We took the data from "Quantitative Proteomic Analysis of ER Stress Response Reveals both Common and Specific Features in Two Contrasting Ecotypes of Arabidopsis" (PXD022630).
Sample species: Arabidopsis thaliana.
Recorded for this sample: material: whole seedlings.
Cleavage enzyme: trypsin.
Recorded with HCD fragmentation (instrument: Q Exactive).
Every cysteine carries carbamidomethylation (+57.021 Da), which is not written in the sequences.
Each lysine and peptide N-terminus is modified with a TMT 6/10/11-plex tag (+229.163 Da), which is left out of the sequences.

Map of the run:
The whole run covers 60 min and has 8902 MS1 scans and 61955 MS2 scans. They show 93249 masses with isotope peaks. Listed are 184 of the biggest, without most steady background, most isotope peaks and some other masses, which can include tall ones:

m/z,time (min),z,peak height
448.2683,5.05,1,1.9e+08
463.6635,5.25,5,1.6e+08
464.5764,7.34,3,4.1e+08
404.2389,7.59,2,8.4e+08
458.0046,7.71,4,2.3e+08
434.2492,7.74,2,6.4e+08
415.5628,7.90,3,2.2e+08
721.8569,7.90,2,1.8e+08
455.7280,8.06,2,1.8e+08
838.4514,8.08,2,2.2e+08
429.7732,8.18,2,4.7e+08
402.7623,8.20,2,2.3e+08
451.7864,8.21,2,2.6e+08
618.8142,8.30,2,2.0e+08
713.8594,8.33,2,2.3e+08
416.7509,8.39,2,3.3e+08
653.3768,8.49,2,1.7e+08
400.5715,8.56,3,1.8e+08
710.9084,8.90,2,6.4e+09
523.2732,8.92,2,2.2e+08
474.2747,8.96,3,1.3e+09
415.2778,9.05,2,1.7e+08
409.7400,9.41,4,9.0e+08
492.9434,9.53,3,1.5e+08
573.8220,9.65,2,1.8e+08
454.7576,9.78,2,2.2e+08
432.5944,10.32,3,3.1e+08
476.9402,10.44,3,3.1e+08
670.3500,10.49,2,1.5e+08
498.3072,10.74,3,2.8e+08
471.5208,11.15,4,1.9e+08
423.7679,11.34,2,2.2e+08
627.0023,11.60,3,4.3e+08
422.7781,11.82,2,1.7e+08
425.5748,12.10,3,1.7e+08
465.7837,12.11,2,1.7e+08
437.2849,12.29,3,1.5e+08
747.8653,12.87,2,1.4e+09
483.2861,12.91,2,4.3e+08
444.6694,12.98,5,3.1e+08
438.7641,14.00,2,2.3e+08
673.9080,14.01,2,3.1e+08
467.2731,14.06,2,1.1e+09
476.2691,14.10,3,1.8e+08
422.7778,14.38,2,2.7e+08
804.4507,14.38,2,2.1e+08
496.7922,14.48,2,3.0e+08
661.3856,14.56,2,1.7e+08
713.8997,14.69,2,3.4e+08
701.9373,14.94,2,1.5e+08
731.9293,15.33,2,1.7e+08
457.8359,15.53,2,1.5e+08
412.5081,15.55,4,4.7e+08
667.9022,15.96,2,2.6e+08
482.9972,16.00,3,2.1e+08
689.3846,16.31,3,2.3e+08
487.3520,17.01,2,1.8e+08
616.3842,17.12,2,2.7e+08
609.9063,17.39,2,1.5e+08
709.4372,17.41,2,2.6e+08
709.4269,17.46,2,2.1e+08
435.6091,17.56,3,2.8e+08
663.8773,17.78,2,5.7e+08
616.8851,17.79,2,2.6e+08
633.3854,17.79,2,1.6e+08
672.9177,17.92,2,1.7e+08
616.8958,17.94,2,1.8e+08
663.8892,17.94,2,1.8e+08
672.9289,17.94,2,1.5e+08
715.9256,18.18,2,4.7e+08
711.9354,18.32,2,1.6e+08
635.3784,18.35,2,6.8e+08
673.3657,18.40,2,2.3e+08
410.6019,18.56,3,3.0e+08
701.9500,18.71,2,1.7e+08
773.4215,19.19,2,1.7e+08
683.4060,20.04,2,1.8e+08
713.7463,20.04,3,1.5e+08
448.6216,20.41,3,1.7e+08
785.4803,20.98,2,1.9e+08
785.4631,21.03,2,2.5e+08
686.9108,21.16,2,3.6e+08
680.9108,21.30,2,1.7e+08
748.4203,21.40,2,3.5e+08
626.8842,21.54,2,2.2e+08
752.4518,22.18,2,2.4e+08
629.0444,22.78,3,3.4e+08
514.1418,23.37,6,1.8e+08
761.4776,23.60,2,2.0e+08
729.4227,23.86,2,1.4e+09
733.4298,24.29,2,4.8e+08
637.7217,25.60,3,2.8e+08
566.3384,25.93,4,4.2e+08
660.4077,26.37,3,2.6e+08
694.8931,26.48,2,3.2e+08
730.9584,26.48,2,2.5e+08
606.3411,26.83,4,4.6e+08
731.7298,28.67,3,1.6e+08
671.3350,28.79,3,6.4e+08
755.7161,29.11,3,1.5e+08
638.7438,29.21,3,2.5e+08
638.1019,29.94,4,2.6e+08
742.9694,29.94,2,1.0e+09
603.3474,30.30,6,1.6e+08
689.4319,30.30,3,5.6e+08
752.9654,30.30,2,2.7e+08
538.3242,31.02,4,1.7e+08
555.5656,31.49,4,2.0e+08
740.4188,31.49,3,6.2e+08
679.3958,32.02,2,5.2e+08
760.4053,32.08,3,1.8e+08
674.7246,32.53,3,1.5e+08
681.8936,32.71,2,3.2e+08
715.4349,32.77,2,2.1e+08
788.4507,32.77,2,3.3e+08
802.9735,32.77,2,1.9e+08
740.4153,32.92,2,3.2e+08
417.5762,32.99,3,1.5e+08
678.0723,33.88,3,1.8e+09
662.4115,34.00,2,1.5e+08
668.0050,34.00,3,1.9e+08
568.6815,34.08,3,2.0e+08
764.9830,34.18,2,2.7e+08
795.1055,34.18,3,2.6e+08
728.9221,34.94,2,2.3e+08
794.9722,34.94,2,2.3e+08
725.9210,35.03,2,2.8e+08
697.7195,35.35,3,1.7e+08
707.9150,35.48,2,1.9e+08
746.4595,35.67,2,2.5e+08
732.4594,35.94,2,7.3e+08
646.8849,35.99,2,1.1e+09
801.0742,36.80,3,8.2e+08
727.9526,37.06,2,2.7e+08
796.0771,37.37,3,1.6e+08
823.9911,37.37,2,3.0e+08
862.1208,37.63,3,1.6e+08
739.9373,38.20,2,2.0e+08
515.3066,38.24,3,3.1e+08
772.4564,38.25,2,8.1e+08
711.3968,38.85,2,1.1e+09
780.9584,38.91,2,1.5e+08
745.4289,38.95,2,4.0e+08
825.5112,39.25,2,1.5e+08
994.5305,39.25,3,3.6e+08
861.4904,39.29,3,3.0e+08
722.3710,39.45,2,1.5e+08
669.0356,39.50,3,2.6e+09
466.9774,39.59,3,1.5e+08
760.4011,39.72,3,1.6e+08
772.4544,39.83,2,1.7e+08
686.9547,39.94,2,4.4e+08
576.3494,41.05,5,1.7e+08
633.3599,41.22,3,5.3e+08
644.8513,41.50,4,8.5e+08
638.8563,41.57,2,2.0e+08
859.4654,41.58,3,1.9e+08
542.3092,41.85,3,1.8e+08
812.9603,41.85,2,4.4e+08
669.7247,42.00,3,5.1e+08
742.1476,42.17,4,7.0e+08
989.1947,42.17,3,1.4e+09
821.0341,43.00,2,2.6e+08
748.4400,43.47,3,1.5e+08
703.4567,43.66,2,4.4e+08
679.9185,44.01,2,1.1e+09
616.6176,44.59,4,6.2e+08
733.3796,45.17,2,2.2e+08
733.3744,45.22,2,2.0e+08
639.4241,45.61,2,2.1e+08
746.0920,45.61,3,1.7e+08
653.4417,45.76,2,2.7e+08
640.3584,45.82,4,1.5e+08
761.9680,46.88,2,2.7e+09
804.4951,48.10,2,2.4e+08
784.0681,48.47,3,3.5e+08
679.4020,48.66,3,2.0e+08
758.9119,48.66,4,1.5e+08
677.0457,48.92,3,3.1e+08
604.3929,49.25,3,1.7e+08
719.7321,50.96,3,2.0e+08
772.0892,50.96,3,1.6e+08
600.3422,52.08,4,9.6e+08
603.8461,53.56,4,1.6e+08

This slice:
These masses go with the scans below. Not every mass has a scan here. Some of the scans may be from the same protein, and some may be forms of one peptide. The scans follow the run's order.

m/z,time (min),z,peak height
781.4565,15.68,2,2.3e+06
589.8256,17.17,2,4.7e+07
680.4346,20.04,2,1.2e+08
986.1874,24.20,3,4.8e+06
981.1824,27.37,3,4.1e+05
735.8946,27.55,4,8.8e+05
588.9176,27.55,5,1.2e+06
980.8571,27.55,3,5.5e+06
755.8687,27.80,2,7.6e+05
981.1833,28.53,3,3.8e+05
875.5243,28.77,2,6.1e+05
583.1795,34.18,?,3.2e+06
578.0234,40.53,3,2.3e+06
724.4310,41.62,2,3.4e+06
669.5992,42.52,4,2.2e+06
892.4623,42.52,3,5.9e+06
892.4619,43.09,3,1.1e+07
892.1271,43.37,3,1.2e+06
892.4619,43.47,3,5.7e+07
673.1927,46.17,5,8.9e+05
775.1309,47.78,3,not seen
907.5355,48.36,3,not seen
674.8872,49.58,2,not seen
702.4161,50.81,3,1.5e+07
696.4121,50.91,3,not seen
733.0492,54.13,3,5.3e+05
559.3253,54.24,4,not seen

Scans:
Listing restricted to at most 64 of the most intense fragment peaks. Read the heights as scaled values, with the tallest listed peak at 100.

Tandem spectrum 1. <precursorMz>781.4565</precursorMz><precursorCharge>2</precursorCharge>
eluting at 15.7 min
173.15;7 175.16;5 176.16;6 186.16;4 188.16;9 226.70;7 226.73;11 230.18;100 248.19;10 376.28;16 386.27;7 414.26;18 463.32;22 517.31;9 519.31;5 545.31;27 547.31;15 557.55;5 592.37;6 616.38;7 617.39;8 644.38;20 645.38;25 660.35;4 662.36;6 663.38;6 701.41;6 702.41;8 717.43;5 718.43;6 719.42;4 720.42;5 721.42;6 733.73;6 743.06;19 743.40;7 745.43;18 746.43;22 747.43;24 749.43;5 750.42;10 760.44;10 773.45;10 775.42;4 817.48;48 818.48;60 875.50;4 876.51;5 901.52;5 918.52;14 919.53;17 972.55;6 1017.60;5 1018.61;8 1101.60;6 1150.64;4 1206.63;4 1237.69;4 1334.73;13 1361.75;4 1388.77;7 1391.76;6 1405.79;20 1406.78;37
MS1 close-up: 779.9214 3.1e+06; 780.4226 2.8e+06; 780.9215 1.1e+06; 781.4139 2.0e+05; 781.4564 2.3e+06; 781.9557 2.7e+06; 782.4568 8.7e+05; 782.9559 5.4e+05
Peptide candidates:
- PSMVTPGAESK [very likely, 90%]
Source protein: Fructose-bisphosphate aldolase 2, chloroplastic (FBA2, Q944G9)
Ion assignments:
230.18  whole tag
376.28  y1
386.27  a2
414.26  b2
463.32  y2
517.31  a3
545.31  b3
592.37  y3
616.38  a4
644.38  b4
645.38  y4-H2O
702.41  y5-H2O
717.43  a5
720.42  y5
745.43  b5
817.48  y6
918.52  y7
1017.60  y8

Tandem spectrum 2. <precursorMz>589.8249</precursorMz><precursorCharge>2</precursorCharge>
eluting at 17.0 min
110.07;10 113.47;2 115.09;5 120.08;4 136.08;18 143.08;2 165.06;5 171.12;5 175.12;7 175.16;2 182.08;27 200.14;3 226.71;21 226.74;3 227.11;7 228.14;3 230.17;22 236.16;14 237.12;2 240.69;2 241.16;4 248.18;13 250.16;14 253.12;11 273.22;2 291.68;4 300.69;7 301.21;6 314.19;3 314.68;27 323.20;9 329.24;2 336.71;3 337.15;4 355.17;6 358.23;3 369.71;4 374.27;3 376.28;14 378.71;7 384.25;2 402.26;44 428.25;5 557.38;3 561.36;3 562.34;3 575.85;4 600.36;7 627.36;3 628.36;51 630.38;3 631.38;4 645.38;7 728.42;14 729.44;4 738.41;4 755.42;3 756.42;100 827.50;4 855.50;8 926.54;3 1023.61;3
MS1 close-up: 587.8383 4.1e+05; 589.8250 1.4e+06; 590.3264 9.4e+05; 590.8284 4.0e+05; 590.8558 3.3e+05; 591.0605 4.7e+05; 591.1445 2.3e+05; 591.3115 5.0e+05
Peptide candidates:
- ATPEQVAAY [near certain, 99%]
Source protein: Fructose-bisphosphate aldolase 2, chloroplastic (FBA2, Q944G9)
Ion assignments:
115.09  int. AA-CO
136.08  imm Y
143.08  int. AA
171.12  int. VA
182.08  y1
200.14  int. QV-CO
227.11  int. PE
228.14  int. QV
230.17  whole tag
253.12  y2
273.22  a1
301.21  b1
337.15  int. PEQ-H2O
355.17  int. PEQ
384.25  b2-H2O
402.26  b2
600.36  a4
628.36  b4
728.42  a5
729.44  a5 M+1
738.41  b5-H2O
756.42  b5
827.50  a6
855.50  b6

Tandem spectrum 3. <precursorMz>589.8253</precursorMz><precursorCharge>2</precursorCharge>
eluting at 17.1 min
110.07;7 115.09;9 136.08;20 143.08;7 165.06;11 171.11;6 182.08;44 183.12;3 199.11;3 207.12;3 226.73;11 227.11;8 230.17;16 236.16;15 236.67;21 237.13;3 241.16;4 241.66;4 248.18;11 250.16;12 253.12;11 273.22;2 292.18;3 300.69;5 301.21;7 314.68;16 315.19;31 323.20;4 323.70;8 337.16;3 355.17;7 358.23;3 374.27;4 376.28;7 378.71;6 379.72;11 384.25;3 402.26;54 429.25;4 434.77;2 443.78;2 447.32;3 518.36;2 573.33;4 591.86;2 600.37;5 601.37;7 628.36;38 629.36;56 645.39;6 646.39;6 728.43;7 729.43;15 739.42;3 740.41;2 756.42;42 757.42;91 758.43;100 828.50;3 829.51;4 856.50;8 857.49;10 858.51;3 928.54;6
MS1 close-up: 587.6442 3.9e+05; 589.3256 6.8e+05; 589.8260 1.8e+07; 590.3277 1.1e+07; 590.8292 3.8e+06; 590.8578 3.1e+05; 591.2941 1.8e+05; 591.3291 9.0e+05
The same precursor as scan 2 and at about the same time. Shared peaks include scan 2's b1, b2, b4, b5, y1 and y2.
Peptide candidates:
- ATPEQVAAY [near certain, 99%]
Source protein: Fructose-bisphosphate aldolase 2, chloroplastic (FBA2, Q944G9)
Ion assignments:
136.08  imm Y
182.08  y1
230.17  whole tag
253.12  y2
273.22  a1
301.21  b1
337.16  int. PEQ-H2O
355.17  int. PEQ
374.27  a2
384.25  b2-H2O
402.26  b2
600.37  a4
628.36  b4
728.43  a5
756.42  b5

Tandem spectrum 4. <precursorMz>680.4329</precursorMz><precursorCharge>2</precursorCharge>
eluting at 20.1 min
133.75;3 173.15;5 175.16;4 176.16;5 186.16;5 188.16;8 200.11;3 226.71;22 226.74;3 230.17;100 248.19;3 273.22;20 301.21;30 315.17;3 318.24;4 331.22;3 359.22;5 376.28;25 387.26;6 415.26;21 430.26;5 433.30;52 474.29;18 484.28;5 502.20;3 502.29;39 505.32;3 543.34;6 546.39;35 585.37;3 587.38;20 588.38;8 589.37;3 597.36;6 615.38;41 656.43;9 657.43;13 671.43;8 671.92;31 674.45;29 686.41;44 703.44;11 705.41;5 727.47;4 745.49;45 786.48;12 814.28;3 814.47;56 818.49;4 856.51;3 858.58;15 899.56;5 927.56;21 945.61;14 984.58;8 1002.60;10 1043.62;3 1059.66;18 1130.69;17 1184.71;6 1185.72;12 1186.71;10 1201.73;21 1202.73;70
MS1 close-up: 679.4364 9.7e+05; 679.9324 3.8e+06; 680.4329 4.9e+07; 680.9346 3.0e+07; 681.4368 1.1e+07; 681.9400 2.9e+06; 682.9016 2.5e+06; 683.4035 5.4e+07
Peptide candidates:
- ANSLAQLGK [near certain, 99%]
Source protein: Fructose-bisphosphate aldolase 2, chloroplastic (FBA2, Q944G9) (or a close relative)
Ion assignments:
200.11  int. AQ
230.17  whole tag
273.22  a1
301.21  b1
315.17  int. NSL
376.28  y1
387.26  a2
415.26  b2
433.30  y2
474.29  a3
484.28  b3-H2O
502.29  b3
546.39  y3
587.38  a4
588.38  a4 M+1
589.37  a4 M+2
597.36  b4-H2O
615.38  b4
656.43  y4-H2O
657.43  y4-NH3
671.43  p-H2O++
671.92  p-NH3++
674.45  y4
686.41  b5
745.49  y5
786.48  a6
814.47  b6
858.58  y6
899.56  a7
927.56  b7
945.61  y7
984.58  b8
1059.66  y8

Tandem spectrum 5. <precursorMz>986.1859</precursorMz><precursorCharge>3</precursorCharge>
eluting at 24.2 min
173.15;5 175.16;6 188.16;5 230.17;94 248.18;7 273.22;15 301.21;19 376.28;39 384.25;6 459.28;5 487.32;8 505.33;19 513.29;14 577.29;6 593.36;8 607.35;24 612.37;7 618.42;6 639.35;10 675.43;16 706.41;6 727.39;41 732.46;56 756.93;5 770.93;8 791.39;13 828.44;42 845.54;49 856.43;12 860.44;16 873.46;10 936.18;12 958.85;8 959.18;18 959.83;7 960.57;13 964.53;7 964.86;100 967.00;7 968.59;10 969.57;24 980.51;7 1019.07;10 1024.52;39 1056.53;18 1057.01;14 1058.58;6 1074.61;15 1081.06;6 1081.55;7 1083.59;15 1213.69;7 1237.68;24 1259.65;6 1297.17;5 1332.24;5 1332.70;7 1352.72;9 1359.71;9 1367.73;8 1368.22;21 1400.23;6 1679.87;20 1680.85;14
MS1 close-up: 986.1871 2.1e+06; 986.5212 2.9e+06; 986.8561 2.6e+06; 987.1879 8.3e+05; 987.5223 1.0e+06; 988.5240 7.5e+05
Peptide candidates:
- AM[Oxidation]EVDEKPTEDYNDIGGLEK [near certain, 99%]
Source protein: 26S proteasome regulatory subunit 6A homolog A (RPT5A, Q9SEI2) (or a close relative)
Ion assignments:
230.17  whole tag
273.22  a1
301.21  b1
376.28  y1
384.25  b2-CH4SO
487.32  y2-H2O
505.33  y2
513.29  b3-CH4SO
577.29  b3
612.37  b4-CH4SO
618.42  y3
639.35  b7++
675.43  y4
727.39  b5-CH4SO
732.46  y5
791.39  b5
845.54  y6
856.43  b6-CH4SO
860.44  b11++
960.57  y7
964.86  p-CH4SO+++
980.51  p-NH3+++
1019.07  y14++
1074.61  y8
1083.59  y15++
1213.69  b7-CH4SO
1237.68  y9
1352.72  y10
1679.87  y13
1680.85  y13 M+1

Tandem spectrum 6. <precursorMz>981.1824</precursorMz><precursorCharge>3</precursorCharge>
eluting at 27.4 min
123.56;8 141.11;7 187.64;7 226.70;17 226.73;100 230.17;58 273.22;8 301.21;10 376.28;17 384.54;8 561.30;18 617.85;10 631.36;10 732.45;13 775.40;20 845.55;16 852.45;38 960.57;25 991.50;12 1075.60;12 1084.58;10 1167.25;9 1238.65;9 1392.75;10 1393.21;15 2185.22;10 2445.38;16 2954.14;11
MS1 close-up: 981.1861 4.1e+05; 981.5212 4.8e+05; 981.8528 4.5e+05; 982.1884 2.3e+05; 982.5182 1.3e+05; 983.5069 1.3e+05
Relative to scan 5, the neutral mass is about 15.01 Da lighter. Recurring here: that scan's b1, y1, y5, y6 and y7.
Peptide candidates:
- AMEVDEKPTEDYN[Deamidated]DIGGLEK [near certain, 99%]
Source protein: 26S proteasome regulatory subunit 6A homolog A (RPT5A, Q9SEI2) (or a close relative)
Ion assignments:
230.17  whole tag
273.22  a1
301.21  b1
376.28  y1
561.30  b3
631.36  b7++
732.45  y5
775.40  b5
845.55  y6
852.45  b11++
960.57  y7
991.50  b13++
1075.60  y8

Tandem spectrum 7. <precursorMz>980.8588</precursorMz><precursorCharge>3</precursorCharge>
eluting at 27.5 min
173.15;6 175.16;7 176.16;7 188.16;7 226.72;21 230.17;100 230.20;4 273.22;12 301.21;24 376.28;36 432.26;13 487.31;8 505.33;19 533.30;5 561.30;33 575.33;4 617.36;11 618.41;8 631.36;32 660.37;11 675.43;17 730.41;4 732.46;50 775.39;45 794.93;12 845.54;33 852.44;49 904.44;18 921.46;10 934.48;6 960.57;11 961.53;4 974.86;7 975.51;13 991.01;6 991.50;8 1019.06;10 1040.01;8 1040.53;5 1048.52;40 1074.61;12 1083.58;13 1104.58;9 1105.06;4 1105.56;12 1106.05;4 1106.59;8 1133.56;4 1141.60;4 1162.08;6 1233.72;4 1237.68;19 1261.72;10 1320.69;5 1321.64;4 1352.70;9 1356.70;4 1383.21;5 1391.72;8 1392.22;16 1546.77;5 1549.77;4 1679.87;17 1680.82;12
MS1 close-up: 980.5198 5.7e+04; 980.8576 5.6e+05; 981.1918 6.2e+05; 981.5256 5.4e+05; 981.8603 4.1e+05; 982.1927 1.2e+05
Compared with scan 6, the neutral mass is about 0.97 Da lighter. Shared peaks include scan 6's b3, b5, b7++, b11++, y1, y5, y6 and y7. Shifted by that mass, divided by the ion's charge: that scan's b13++ to 991.01.
Peptide candidates:
- AMEVDEKPTEDYNDIGGLEK [near certain, 99%]
Source protein: 26S proteasome regulatory subunit 6A homolog A (RPT5A, Q9SEI2) (or a close relative)
Ion assignments:
230.17  whole tag
273.22  a1
301.21  b1
376.28  y1
432.26  b2
487.31  y2-H2O
505.33  y2
533.30  a3
561.30  b3
618.41  y3
631.36  b7++
660.37  b4
675.43  y4
730.41  b9++
732.46  y5
775.39  b5
794.93  b10++
845.54  y6
852.44  b11++
904.44  b6
960.57  y7
974.86  p-H2O+++
991.01  b13++
991.50  b13++ M+1
1019.06  y14++
1040.01  b14-NH3++
1048.52  b14++
1074.61  y8
1083.58  y15++
1105.06  b15++
1133.56  b16++
1162.08  b17++
1233.72  a7
1237.68  y9
1261.72  b7
1320.69  y19++
1352.70  y10
1679.87  y13

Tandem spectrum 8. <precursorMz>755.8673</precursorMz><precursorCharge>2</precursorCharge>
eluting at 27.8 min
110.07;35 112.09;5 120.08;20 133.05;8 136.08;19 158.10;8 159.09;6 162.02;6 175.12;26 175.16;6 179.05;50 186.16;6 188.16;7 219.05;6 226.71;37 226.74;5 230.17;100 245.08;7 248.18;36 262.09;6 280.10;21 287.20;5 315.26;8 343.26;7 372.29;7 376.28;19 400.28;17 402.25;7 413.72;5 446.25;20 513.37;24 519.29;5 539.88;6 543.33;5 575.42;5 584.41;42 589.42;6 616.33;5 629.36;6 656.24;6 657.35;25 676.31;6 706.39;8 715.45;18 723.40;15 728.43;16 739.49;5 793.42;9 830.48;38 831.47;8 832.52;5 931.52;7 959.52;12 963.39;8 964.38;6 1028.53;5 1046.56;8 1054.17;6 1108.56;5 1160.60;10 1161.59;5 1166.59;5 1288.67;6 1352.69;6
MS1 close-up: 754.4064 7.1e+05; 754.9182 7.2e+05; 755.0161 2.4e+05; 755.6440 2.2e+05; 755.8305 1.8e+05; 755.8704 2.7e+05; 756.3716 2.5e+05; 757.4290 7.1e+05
Peptide candidates:
- GILAMDESNATC [near certain, 99%]
Source protein: Fructose-bisphosphate aldolase 2, chloroplastic (FBA2, Q944G9)
Ion assignments:
133.05  imm C(cam)
179.05  y1
230.17  whole tag
262.09  y2-H2O
280.10  y2
287.20  b1
372.29  a2
400.28  b2
513.37  b3
584.41  b4
715.45  b5
830.48  b6
831.47  b6 M+1
931.52  a7
959.52  b7
1046.56  b8
1160.60  b9
1161.59  b9 M+1

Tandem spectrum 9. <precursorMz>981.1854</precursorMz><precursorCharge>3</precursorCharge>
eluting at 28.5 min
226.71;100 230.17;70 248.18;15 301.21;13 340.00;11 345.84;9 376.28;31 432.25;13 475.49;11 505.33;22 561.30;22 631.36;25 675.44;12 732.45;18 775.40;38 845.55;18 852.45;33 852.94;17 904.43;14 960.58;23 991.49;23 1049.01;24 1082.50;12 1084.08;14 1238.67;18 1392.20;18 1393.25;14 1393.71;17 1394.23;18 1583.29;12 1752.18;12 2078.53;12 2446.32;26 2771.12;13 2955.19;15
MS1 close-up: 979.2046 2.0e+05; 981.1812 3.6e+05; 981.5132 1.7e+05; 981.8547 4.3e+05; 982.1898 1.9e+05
The same precursor as scan 6. The peaks in common include that scan's b5, b7++, b11++, b13++, y1, y5, y6 and y7.
Peptide candidates:
- AMEVDEKPTEDYN[Deamidated]DIGGLEK [near certain, 98%]
Source protein: 26S proteasome regulatory subunit 6A homolog A (RPT5A, Q9SEI2) (or a close relative)
Ion assignments:
230.17  whole tag
301.21  b1
376.28  y1
432.25  b2
505.33  y2
561.30  b3
631.36  b7++
675.44  y4
732.45  y5
775.40  b5
845.55  y6
852.45  b11++
852.94  b11++ M+1
960.58  y7
991.49  b13++
1049.01  b14++
1084.08  y15++
1238.67  y9

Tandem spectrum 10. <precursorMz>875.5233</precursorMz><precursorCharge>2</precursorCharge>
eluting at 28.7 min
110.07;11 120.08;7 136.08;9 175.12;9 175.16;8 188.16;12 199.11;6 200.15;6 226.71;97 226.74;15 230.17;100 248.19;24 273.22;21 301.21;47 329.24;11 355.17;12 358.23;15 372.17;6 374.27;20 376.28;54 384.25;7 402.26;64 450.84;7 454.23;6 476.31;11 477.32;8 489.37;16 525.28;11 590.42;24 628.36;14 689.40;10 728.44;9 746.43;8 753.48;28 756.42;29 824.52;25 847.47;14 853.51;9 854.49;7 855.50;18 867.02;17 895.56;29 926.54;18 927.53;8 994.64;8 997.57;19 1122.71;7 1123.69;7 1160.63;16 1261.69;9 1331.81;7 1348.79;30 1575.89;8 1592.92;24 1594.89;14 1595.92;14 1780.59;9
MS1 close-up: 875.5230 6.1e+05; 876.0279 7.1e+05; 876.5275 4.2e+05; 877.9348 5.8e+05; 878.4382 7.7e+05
Against scan 3, this peptide measures about 571.40 Da heavier. Recurring here: that scan's b1, b2, b4 and b5. Shifted by that mass: scan 3's y1 to 753.48 (y4 here), y2 to 824.52 (y5 here).
Peptide candidates:
- ATPEQVAAYTLK [near certain, 99%]
Source protein: Fructose-bisphosphate aldolase 2, chloroplastic (FBA2, Q944G9)
Ion assignments:
136.08  imm Y
199.11  int. TP
230.17  whole tag
273.22  a1
301.21  b1
355.17  int. PEQ
374.27  a2
376.28  y1
384.25  b2-H2O
402.26  b2
454.23  int. PEQV
489.37  y2
525.28  int. PEQVA
590.42  y3
628.36  b4
728.44  a5
753.48  y4
756.42  b5
824.52  y5
855.50  b6
867.02  p-NH3++
895.56  y6
926.54  b7
927.53  b7 M+1
994.64  y7
997.57  b8
1122.71  y8
1160.63  b9
1261.69  b10
1348.79  y10

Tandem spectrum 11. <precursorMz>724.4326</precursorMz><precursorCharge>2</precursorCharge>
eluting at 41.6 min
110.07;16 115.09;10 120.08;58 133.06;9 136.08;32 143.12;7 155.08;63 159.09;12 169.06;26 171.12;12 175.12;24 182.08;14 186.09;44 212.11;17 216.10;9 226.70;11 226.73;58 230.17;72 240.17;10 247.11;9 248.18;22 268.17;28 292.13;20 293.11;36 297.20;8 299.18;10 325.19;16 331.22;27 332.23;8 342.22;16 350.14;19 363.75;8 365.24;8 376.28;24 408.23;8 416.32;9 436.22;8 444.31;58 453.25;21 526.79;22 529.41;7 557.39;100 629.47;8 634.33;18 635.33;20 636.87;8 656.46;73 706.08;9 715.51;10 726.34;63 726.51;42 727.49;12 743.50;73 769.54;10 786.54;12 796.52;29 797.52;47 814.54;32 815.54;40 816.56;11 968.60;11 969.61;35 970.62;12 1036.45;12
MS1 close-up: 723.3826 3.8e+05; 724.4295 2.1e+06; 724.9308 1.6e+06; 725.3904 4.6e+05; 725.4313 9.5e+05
Peptide candidates:
- TLLVSAPGLGQY [near certain, 99%]
Source protein: Fructose-bisphosphate aldolase 2, chloroplastic (FBA2, Q944G9) (or a close relative)
Ion assignments:
136.08  imm Y
182.08  y1
230.17  whole tag
268.17  int. PGL
292.13  y2-H2O
293.11  y2-NH3
299.18  int. LGQ
325.19  int. PGLG
331.22  b1
332.23  b1 M+1
350.14  y3-NH3
416.32  a2
444.31  b2
453.25  int. PGLGQ
529.41  a3
557.39  b3
634.33  y6
656.46  b4
715.51  a5
743.50  b5
786.54  a6
796.52  b6-H2O
814.54  b6
968.60  b8

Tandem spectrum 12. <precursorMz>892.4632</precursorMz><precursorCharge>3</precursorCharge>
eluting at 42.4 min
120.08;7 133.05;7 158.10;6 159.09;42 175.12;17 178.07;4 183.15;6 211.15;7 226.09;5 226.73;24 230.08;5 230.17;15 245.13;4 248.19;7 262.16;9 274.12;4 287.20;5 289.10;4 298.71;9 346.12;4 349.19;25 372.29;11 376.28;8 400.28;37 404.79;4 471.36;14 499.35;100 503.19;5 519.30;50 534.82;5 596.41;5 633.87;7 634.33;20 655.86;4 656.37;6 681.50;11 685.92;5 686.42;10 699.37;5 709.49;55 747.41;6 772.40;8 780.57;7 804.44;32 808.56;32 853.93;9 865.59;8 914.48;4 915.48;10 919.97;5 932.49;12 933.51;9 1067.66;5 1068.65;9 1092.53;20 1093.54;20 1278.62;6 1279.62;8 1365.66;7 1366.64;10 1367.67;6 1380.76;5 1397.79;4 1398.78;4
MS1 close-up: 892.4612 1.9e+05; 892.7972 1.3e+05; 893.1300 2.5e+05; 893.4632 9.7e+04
Peptide candidates:
- GLVPLVGSN[Deamidated]NESWCQGLDGLSSR [very likely, 90%]
- GLVPLVGSNN[Deamidated]ESWCQGLDGLSSR [long shot, 5%]
The site of the modification is ambiguous.
Source protein: Fructose-bisphosphate aldolase 2, chloroplastic (FBA2, Q944G9)
Ion assignments for the leading candidate:
133.05  imm C(cam)
158.10  y1-NH3
159.09  imm W
175.12  y1
183.15  int. PL-CO
211.15  int. PL
230.08  int. N[Deamidated]N
230.17  whole tag
245.13  y2-NH3
262.16  y2
274.12  int. SW
287.20  b1
289.10  int. CQ
346.12  int. CQG
349.19  y3
372.29  a2
400.28  b2
471.36  a3
499.35  b3
519.30  y5
596.41  b4
634.33  y6
681.50  a5
709.49  b5
747.41  y7
780.57  a6
804.44  y8
808.56  b6
865.59  b7
914.48  y9-H2O
915.48  y9-NH3
932.49  y9
933.51  y9 M+1
1067.66  b9
1092.53  y10
1093.54  y10 M+1
1278.62  y11
1279.62  y11 M+1
1365.66  y12
1366.64  y12 M+1
1367.67  y12 M+2
1380.76  b12-NH3
1397.79  b12
1398.78  b12 M+1

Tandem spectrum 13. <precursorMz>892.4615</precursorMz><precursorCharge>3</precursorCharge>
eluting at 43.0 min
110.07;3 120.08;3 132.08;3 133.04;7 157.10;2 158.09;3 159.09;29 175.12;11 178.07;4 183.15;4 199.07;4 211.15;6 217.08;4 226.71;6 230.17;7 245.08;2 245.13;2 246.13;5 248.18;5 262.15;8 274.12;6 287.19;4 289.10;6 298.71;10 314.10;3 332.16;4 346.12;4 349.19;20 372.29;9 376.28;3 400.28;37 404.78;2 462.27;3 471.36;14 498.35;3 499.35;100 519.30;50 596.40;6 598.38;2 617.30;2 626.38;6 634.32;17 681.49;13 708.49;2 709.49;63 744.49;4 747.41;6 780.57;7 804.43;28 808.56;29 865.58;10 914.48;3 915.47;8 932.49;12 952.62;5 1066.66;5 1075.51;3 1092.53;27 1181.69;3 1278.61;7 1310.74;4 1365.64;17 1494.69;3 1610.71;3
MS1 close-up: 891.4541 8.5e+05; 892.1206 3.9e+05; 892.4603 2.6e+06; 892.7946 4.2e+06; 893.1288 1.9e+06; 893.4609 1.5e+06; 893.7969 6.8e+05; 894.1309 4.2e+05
Same precursor as scan 12. A modification may sit on another residue here, which would move the fragments between the two sites. The peaks in common include that scan's y5, y6, y7, y8, y9, y10, y11 and y12.
Peptide candidates:
- GLVPLVGSNN[Deamidated]ESWCQGLDGLSSR [very likely, 90%]
- GLVPLVGSN[Deamidated]NESWCQGLDGLSSR [long shot, 10%]
The site of the modification is ambiguous.
Source protein: Fructose-bisphosphate aldolase 2, chloroplastic (FBA2, Q944G9)
Ion assignments for the leading candidate:
133.04  imm C(cam)
157.10  int. VG
158.09  y1-NH3
159.09  imm W
175.12  y1
183.15  int. PL-CO
199.07  int. ES-H2O
211.15  int. PL
217.08  int. ES
230.17  whole tag
245.08  int. N[Deamidated]E
245.13  y2-NH3
246.13  int. SW-CO
262.15  y2
274.12  int. SW
287.19  b1
289.10  int. CQ
332.16  y3-NH3
346.12  int. CQG
349.19  y3
372.29  a2
400.28  b2
462.27  y4
471.36  a3
499.35  b3
519.30  y5
596.40  b4
634.32  y6
681.49  a5
709.49  b5
747.41  y7
780.57  a6
804.43  y8
808.56  b6
865.58  b7
914.48  y9-H2O
915.47  y9-NH3
932.49  y9
952.62  b8
1066.66  b9
1092.53  y10
1181.69  b10
1278.61  y11
1310.74  b11
1365.64  y12
1494.69  y13

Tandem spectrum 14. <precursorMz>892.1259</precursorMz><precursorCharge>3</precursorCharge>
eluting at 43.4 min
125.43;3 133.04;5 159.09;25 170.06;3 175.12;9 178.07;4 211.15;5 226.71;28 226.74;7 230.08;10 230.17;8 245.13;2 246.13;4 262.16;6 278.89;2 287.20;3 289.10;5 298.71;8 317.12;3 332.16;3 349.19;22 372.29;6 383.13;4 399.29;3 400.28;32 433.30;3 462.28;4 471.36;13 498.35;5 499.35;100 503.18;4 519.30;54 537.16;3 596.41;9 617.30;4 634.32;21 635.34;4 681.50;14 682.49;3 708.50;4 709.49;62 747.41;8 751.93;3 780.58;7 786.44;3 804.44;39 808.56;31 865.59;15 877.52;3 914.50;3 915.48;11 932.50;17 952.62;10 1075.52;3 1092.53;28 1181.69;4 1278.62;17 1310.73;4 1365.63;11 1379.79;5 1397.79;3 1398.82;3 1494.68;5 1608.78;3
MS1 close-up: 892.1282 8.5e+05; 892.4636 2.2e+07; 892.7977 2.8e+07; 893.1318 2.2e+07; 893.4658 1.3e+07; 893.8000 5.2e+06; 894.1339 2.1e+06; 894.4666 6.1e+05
Compared with scan 13, the neutral mass is about 1.01 Da lighter. The peaks in common include scan 13's y6, y7, y8, y9, y10, y11, y12 and y13.
Peptide candidates:
- GLVPLVGSNNESWCQGLDGLSSR [near certain, 99%]
Source protein: Fructose-bisphosphate aldolase 2, chloroplastic (FBA2, Q944G9)
Ion assignments:
133.04  imm C(cam)
159.09  imm W
175.12  y1
211.15  int. PL
230.17  whole tag
245.13  y2-NH3
262.16  y2
287.20  b1
289.10  int. CQ
332.16  y3-NH3
349.19  y3
372.29  a2
400.28  b2
462.28  y4
471.36  a3
499.35  b3
519.30  y5
596.41  b4
617.30  y6-NH3
634.32  y6
635.34  y6 M+1
681.50  a5
682.49  a5 M+1
709.49  b5
747.41  y7
780.58  a6
804.44  y8
808.56  b6
865.59  b7
932.50  y9
952.62  b8
1092.53  y10
1278.62  y11
1365.63  y12
1494.68  y13

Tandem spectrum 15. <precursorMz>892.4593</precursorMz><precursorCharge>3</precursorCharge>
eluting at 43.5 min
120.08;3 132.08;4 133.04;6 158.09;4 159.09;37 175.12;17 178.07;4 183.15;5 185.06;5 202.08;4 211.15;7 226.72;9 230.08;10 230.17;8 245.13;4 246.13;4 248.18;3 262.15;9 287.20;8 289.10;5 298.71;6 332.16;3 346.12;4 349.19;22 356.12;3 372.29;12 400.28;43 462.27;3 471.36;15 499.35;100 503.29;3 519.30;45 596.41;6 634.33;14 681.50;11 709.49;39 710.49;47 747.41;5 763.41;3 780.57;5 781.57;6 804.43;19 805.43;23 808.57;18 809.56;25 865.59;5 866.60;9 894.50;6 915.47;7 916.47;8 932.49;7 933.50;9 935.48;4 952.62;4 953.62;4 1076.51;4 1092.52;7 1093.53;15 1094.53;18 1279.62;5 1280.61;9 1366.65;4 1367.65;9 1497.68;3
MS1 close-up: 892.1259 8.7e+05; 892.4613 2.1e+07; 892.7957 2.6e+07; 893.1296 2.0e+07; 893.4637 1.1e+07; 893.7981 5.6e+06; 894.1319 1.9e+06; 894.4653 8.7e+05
Same precursor as scan 13 and at about the same time. A modification may sit on another residue here, which would move the fragments between the two sites. Shared peaks include scan 13's y1, y2, y3, y4, y5, y6, y7 and y8.
Peptide candidates:
- GLVPLVGSNNESWCQ[Deamidated]GLDGLSSR [likely, 75%]
- GLVPLVGSN[Deamidated]NESWCQGLDGLSSR [long shot, 10%]
- GLVPLVGSNN[Deamidated]ESWCQGLDGLSSR [long shot, 10%]
The site of the modification is ambiguous.
Source protein: Fructose-bisphosphate aldolase 2, chloroplastic (FBA2, Q944G9)
Ion assignments for the leading candidate:
133.04  imm C(cam)
158.09  y1-NH3
159.09  imm W
175.12  y1
183.15  int. PL-CO
202.08  int. SN
211.15  int. PL
230.17  whole tag
245.13  y2-NH3
262.15  y2
287.20  b1
332.16  y3-NH3
349.19  y3
372.29  a2
400.28  b2
462.27  y4
471.36  a3
499.35  b3
519.30  y5
596.41  b4
634.33  y6
681.50  a5
709.49  b5
747.41  y7
780.57  a6
804.43  y8
808.57  b6
865.59  b7
915.47  y9-H2O
916.47  y9-H2O M+1
952.62  b8
953.62  b8 M+1

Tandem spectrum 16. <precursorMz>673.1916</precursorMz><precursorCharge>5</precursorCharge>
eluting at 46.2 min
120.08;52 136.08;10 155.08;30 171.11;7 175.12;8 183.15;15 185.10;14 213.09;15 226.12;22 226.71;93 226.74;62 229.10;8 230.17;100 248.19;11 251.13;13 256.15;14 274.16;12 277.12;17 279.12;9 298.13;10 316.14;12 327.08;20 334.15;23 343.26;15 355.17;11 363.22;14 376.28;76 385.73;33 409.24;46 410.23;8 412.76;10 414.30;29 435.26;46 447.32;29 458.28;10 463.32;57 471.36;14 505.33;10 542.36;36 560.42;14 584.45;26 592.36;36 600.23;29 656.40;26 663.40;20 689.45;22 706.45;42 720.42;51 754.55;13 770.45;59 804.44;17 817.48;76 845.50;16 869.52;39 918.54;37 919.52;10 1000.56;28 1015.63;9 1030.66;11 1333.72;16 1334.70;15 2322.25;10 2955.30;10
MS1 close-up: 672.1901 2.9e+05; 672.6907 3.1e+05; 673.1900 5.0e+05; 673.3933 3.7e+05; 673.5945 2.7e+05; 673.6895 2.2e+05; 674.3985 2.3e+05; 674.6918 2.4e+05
Against scan 1, this peptide measures about 1800.02 Da heavier. Recurring here: that scan's y1, y2, y3, y5, y6 and y7.
Peptide candidates:
- LAQNNVMFEGILLKPSMVTPGAESK [near certain, 99%]
Source protein: Fructose-bisphosphate aldolase 2, chloroplastic (FBA2, Q944G9)
Ion assignments:
120.08  imm F
155.08  int. PG
171.11  int. GI
185.10  int. PS
226.12  int. PGA
229.10  int. NN
230.17  whole tag
251.13  int. MF-CO
277.12  int. FE
279.12  int. MF
298.13  int. PSM-H2O
316.14  int. PSM
334.15  int. FEG
343.26  b1
355.17  int. PGAE
376.28  y1
409.24  y6++
414.30  b2
463.32  y2
471.36  int. LK
542.36  b3
584.45  int. LLK
592.36  y3
656.40  b4
663.40  y4
720.42  y5
770.45  b5
817.48  y6
845.50  y12++
869.52  b6
918.54  y7
919.52  y7 M+1
1000.56  b7
1015.63  b14++
1333.72  b10

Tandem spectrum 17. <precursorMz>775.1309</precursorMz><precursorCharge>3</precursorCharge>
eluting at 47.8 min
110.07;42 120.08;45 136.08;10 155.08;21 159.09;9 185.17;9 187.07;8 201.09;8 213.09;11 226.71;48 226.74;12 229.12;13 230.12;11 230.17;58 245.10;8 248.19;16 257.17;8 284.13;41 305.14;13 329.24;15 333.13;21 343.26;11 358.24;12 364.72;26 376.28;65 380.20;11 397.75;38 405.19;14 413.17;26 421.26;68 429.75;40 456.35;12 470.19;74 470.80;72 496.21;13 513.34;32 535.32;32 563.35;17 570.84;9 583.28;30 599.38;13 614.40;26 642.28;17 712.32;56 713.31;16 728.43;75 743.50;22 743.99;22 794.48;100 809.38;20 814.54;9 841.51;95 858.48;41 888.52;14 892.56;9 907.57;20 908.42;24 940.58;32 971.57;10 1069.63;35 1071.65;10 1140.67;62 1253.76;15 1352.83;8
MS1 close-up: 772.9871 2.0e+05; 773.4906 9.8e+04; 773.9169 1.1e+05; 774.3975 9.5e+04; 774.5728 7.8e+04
Peptide candidates:
- QIQELVEAIVLPM[Oxidation]THK [near certain, 99%]
Source protein: 26S proteasome regulatory subunit 6A homolog A (RPT5A, Q9SEI2) (or a close relative)
Ion assignments:
110.07  imm H
230.17  whole tag
257.17  y2++
358.24  b1
376.28  y1
397.75  y5-CH4SO++
429.75  y5++
513.34  y2
599.38  b3
614.40  y3
728.43  b4
794.48  y5-CH4SO
841.51  b5
858.48  y5
907.57  y6-CH4SO
940.58  b6
971.57  y6
1069.63  b7
1140.67  b8
1253.76  b9
1352.83  b10

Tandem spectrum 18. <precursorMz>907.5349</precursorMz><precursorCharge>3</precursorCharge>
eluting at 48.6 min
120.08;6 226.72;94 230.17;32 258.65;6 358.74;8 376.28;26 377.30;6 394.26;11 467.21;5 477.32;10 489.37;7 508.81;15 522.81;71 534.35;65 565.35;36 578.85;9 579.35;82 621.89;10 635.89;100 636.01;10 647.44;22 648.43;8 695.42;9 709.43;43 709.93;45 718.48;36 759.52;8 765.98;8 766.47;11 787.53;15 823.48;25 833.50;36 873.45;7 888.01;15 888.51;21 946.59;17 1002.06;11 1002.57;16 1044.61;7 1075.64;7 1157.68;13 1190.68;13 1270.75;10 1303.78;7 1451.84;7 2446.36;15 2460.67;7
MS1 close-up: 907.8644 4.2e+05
Peptide candidates:
- EKAPCIIFIDEIDAIGTK [near certain, 99%]
Source protein: 26S proteasome regulatory subunit 6A homolog A (RPT5A, Q9SEI2)
Ion assignments:
120.08  imm F
230.17  whole tag
358.74  b2++
376.28  y1
394.26  b3++
477.32  y2
522.81  b5++
534.35  y3
579.35  b6++
635.89  b7++
647.44  y4
648.43  y4 M+1
709.43  b8++
709.93  b8++ M+1
718.48  y5
759.52  a3
765.98  b9++
766.47  b9++ M+1
787.53  b3
823.48  b10++
833.50  y6
888.01  b11++
888.51  b11++ M+1
946.59  y7
1002.06  b13++
1002.57  b13++ M+1
1044.61  b5
1075.64  y8
1157.68  b6
1190.68  y9

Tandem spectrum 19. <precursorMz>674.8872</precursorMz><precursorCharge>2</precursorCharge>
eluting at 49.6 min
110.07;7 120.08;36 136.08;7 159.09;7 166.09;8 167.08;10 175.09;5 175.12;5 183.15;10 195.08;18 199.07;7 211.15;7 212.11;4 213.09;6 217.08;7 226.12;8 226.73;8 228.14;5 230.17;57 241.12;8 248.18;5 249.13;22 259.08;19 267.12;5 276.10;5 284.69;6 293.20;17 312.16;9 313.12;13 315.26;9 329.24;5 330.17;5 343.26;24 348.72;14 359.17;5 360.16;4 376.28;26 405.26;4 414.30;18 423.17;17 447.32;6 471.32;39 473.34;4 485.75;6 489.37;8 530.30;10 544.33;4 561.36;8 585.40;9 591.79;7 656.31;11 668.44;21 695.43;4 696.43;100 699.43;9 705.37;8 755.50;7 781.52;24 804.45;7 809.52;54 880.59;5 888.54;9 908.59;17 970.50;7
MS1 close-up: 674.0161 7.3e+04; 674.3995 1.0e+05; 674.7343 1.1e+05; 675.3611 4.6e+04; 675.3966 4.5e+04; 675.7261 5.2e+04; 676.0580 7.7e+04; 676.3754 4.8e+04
Peptide candidates:
- LAGPQLVQM[Oxidation]F [near certain, 99%]
Source protein: 26S proteasome regulatory subunit 6A homolog A (RPT5A, Q9SEI2) (or a close relative)
Ion assignments:
120.08  imm F
166.09  y1
226.12  int. AGP
230.17  whole tag
249.13  y2-CH4SO
313.12  y2
315.26  a1
343.26  b1
414.30  b2
423.17  y3-H2O
471.32  b3
668.44  a5
696.43  b5
781.52  a6
809.52  b6
880.59  a7
908.59  b7

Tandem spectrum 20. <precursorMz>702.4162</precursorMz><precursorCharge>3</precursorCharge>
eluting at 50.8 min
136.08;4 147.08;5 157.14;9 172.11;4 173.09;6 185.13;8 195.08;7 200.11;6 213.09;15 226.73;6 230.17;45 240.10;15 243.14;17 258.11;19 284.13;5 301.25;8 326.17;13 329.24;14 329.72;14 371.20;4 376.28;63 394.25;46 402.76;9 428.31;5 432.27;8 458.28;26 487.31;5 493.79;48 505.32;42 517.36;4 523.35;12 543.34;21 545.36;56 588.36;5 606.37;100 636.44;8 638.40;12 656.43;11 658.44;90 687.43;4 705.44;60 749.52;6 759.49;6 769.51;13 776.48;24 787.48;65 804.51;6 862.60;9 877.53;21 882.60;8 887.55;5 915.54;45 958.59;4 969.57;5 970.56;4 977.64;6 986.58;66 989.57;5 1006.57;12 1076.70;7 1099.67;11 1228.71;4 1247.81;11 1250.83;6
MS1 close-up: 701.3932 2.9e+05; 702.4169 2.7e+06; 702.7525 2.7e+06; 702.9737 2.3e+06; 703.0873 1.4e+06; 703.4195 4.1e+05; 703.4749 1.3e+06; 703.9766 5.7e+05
Peptide candidates:
- TTLLEQALETAVTEK [near certain, 99%]
Source protein: Rubisco accumulation factor 1.1, chloroplastic (RAF1.1, Q9LKR8)
Ion assignments:
157.14  int. AL-CO
172.11  int. QA-CO
173.09  int. TA
185.13  int. AL
200.11  int. QA
230.17  whole tag
240.10  int. EQ-H2O
243.14  int. LE
258.11  int. EQ
371.20  int. LEQ
376.28  y1
432.27  b2
487.31  y2-H2O
505.32  y2
517.36  a3
545.36  b3
588.36  y3-H2O
606.37  y3
658.44  b4
687.43  y4-H2O
705.44  y4
759.49  a5
776.48  y5
787.48  b5
877.53  y6
887.55  a6
915.54  b6
958.59  a7
986.58  b7
1006.57  y7
1099.67  b8
1228.71  b9

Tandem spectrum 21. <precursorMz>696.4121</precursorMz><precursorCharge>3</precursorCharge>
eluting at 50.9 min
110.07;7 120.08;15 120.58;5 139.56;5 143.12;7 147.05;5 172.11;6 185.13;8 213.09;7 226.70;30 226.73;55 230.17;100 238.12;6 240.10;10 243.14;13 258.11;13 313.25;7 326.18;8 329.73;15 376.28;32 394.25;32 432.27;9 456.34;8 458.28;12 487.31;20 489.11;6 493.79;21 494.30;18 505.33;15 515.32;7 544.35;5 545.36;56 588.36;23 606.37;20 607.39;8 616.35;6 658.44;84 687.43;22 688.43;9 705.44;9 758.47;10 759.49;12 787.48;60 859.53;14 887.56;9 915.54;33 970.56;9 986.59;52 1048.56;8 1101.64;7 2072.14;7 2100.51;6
Peptide candidates: no confident match

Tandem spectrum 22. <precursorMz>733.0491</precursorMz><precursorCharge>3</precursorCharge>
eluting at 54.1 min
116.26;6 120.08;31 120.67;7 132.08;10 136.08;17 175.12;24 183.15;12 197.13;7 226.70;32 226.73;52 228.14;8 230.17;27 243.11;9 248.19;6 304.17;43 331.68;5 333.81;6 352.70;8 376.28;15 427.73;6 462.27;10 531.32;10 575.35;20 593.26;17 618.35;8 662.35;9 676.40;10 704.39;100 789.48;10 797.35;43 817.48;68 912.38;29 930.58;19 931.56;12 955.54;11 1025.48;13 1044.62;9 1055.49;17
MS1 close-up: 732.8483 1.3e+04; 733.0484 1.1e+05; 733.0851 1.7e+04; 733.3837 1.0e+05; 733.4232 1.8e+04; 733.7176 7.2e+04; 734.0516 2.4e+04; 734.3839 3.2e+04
Peptide candidates:
- TMLELLNQLDGFSSDER [near certain, 99%]
Source protein: 26S proteasome regulatory subunit 6A homolog A (RPT5A, Q9SEI2)
Ion assignments:
120.08  imm F
175.12  y1
228.14  int. LN
230.17  whole tag
243.11  int. NQ
304.17  y2
462.27  b2
575.35  b3
593.26  y5
676.40  a4
704.39  b4
789.48  a5
797.35  y7
817.48  b5
912.38  y8
930.58  b6
1025.48  y9
1044.62  b7

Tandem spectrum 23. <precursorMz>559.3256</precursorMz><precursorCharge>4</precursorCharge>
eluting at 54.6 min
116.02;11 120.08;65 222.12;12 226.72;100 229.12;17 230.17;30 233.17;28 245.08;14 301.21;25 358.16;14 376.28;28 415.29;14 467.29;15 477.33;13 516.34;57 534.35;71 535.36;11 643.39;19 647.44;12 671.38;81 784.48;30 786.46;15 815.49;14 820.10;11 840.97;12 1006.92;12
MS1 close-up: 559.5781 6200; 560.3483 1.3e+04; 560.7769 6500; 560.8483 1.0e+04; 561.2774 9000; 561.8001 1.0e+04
Against scan 18, the neutral mass is about 486.31 Da lighter. Recurring here: scan 18's y1, y2, y3 and y4. Moved by the same mass: that scan's b3 to 301.21 (b1 here).
Peptide candidates:
- APCIIFIDEIDAIGTK [very likely, 90%]
Source protein: 26S proteasome regulatory subunit 6A homolog A (RPT5A, Q9SEI2)
Ion assignments:
120.08  imm F
229.12  int. ID
230.17  whole tag
245.08  int. DE
301.21  b1
358.16  int. IDE
376.28  y1
477.33  y2
516.34  y3-H2O
534.35  y3
535.36  y3 M+1
643.39  a4
647.44  y4
671.38  b4
784.48  b5
815.49  y6-H2O

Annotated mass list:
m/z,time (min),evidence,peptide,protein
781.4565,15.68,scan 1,PSMVTPGAESK,FBA2
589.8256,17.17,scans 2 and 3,ATPEQVAAY,FBA2
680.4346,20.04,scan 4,ANSLAQLGK,FBA2 (or a close relative)
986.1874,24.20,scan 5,AM[Oxidation]EVDEKPTEDYNDIGGLEK,RPT5A (or a close relative)
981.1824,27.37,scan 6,AMEVDEKPTEDYN[Deamidated]DIGGLEK,RPT5A (or a close relative)
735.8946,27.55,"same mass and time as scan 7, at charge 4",AMEVDEKPTEDYNDIGGLEK,RPT5A (or a close relative)
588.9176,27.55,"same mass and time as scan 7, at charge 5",AMEVDEKPTEDYNDIGGLEK,RPT5A (or a close relative)
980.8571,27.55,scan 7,AMEVDEKPTEDYNDIGGLEK,RPT5A (or a close relative)
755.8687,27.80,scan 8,GILAMDESNATC,FBA2
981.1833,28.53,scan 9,AMEVDEKPTEDYN[Deamidated]DIGGLEK,RPT5A (or a close relative)
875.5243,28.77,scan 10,ATPEQVAAYTLK,FBA2
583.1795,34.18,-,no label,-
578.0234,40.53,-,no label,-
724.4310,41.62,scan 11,TLLVSAPGLGQY,FBA2 (or a close relative)
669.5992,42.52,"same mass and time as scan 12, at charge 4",GLVPLVGSN[Deamidated]NESWCQGLDGLSSR (site uncertain),FBA2
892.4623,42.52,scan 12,GLVPLVGSN[Deamidated]NESWCQGLDGLSSR (site uncertain),FBA2
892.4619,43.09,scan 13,GLVPLVGSNN[Deamidated]ESWCQGLDGLSSR (site uncertain),FBA2
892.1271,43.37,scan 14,GLVPLVGSNNESWCQGLDGLSSR,FBA2
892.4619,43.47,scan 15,GLVPLVGSNNESWCQ[Deamidated]GLDGLSSR (site uncertain),FBA2
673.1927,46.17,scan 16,LAQNNVMFEGILLKPSMVTPGAESK,FBA2
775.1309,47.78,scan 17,QIQELVEAIVLPM[Oxidation]THK,RPT5A (or a close relative)
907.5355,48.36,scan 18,EKAPCIIFIDEIDAIGTK,RPT5A
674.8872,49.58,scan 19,LAGPQLVQM[Oxidation]F,RPT5A (or a close relative)
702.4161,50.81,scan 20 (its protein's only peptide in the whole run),TTLLEQALETAVTEK,RAF1.1 (rests on one peptide)
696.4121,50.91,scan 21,no label,-
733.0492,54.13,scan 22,TMLELLNQLDGFSSDER,RPT5A
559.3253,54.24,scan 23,APCIIFIDEIDAIGTK,RPT5A

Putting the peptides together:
- Scans 1, 2, 3, 4, 8, 10, 11, 12, 13, 14, 15 and 16: 8 peptides of Fructose-bisphosphate aldolase 2, chloroplastic (FBA2, Q944G9). These scans cover residues 68-79, 100-111, 150-172, 254-278, 281-292 and 369-377 of its 398 residues. 2 of the peptides could also come from a close relative.
- Scans 5, 6, 7, 9, 17, 18, 19, 22 and 23: 6 peptides of 26S proteasome regulatory subunit 6A homolog A (RPT5A, Q9SEI2). These scans cover residues 159-194, 236-245, 262-279 and 294-310 of its 424 residues. 3 of the peptides could also come from a close relative.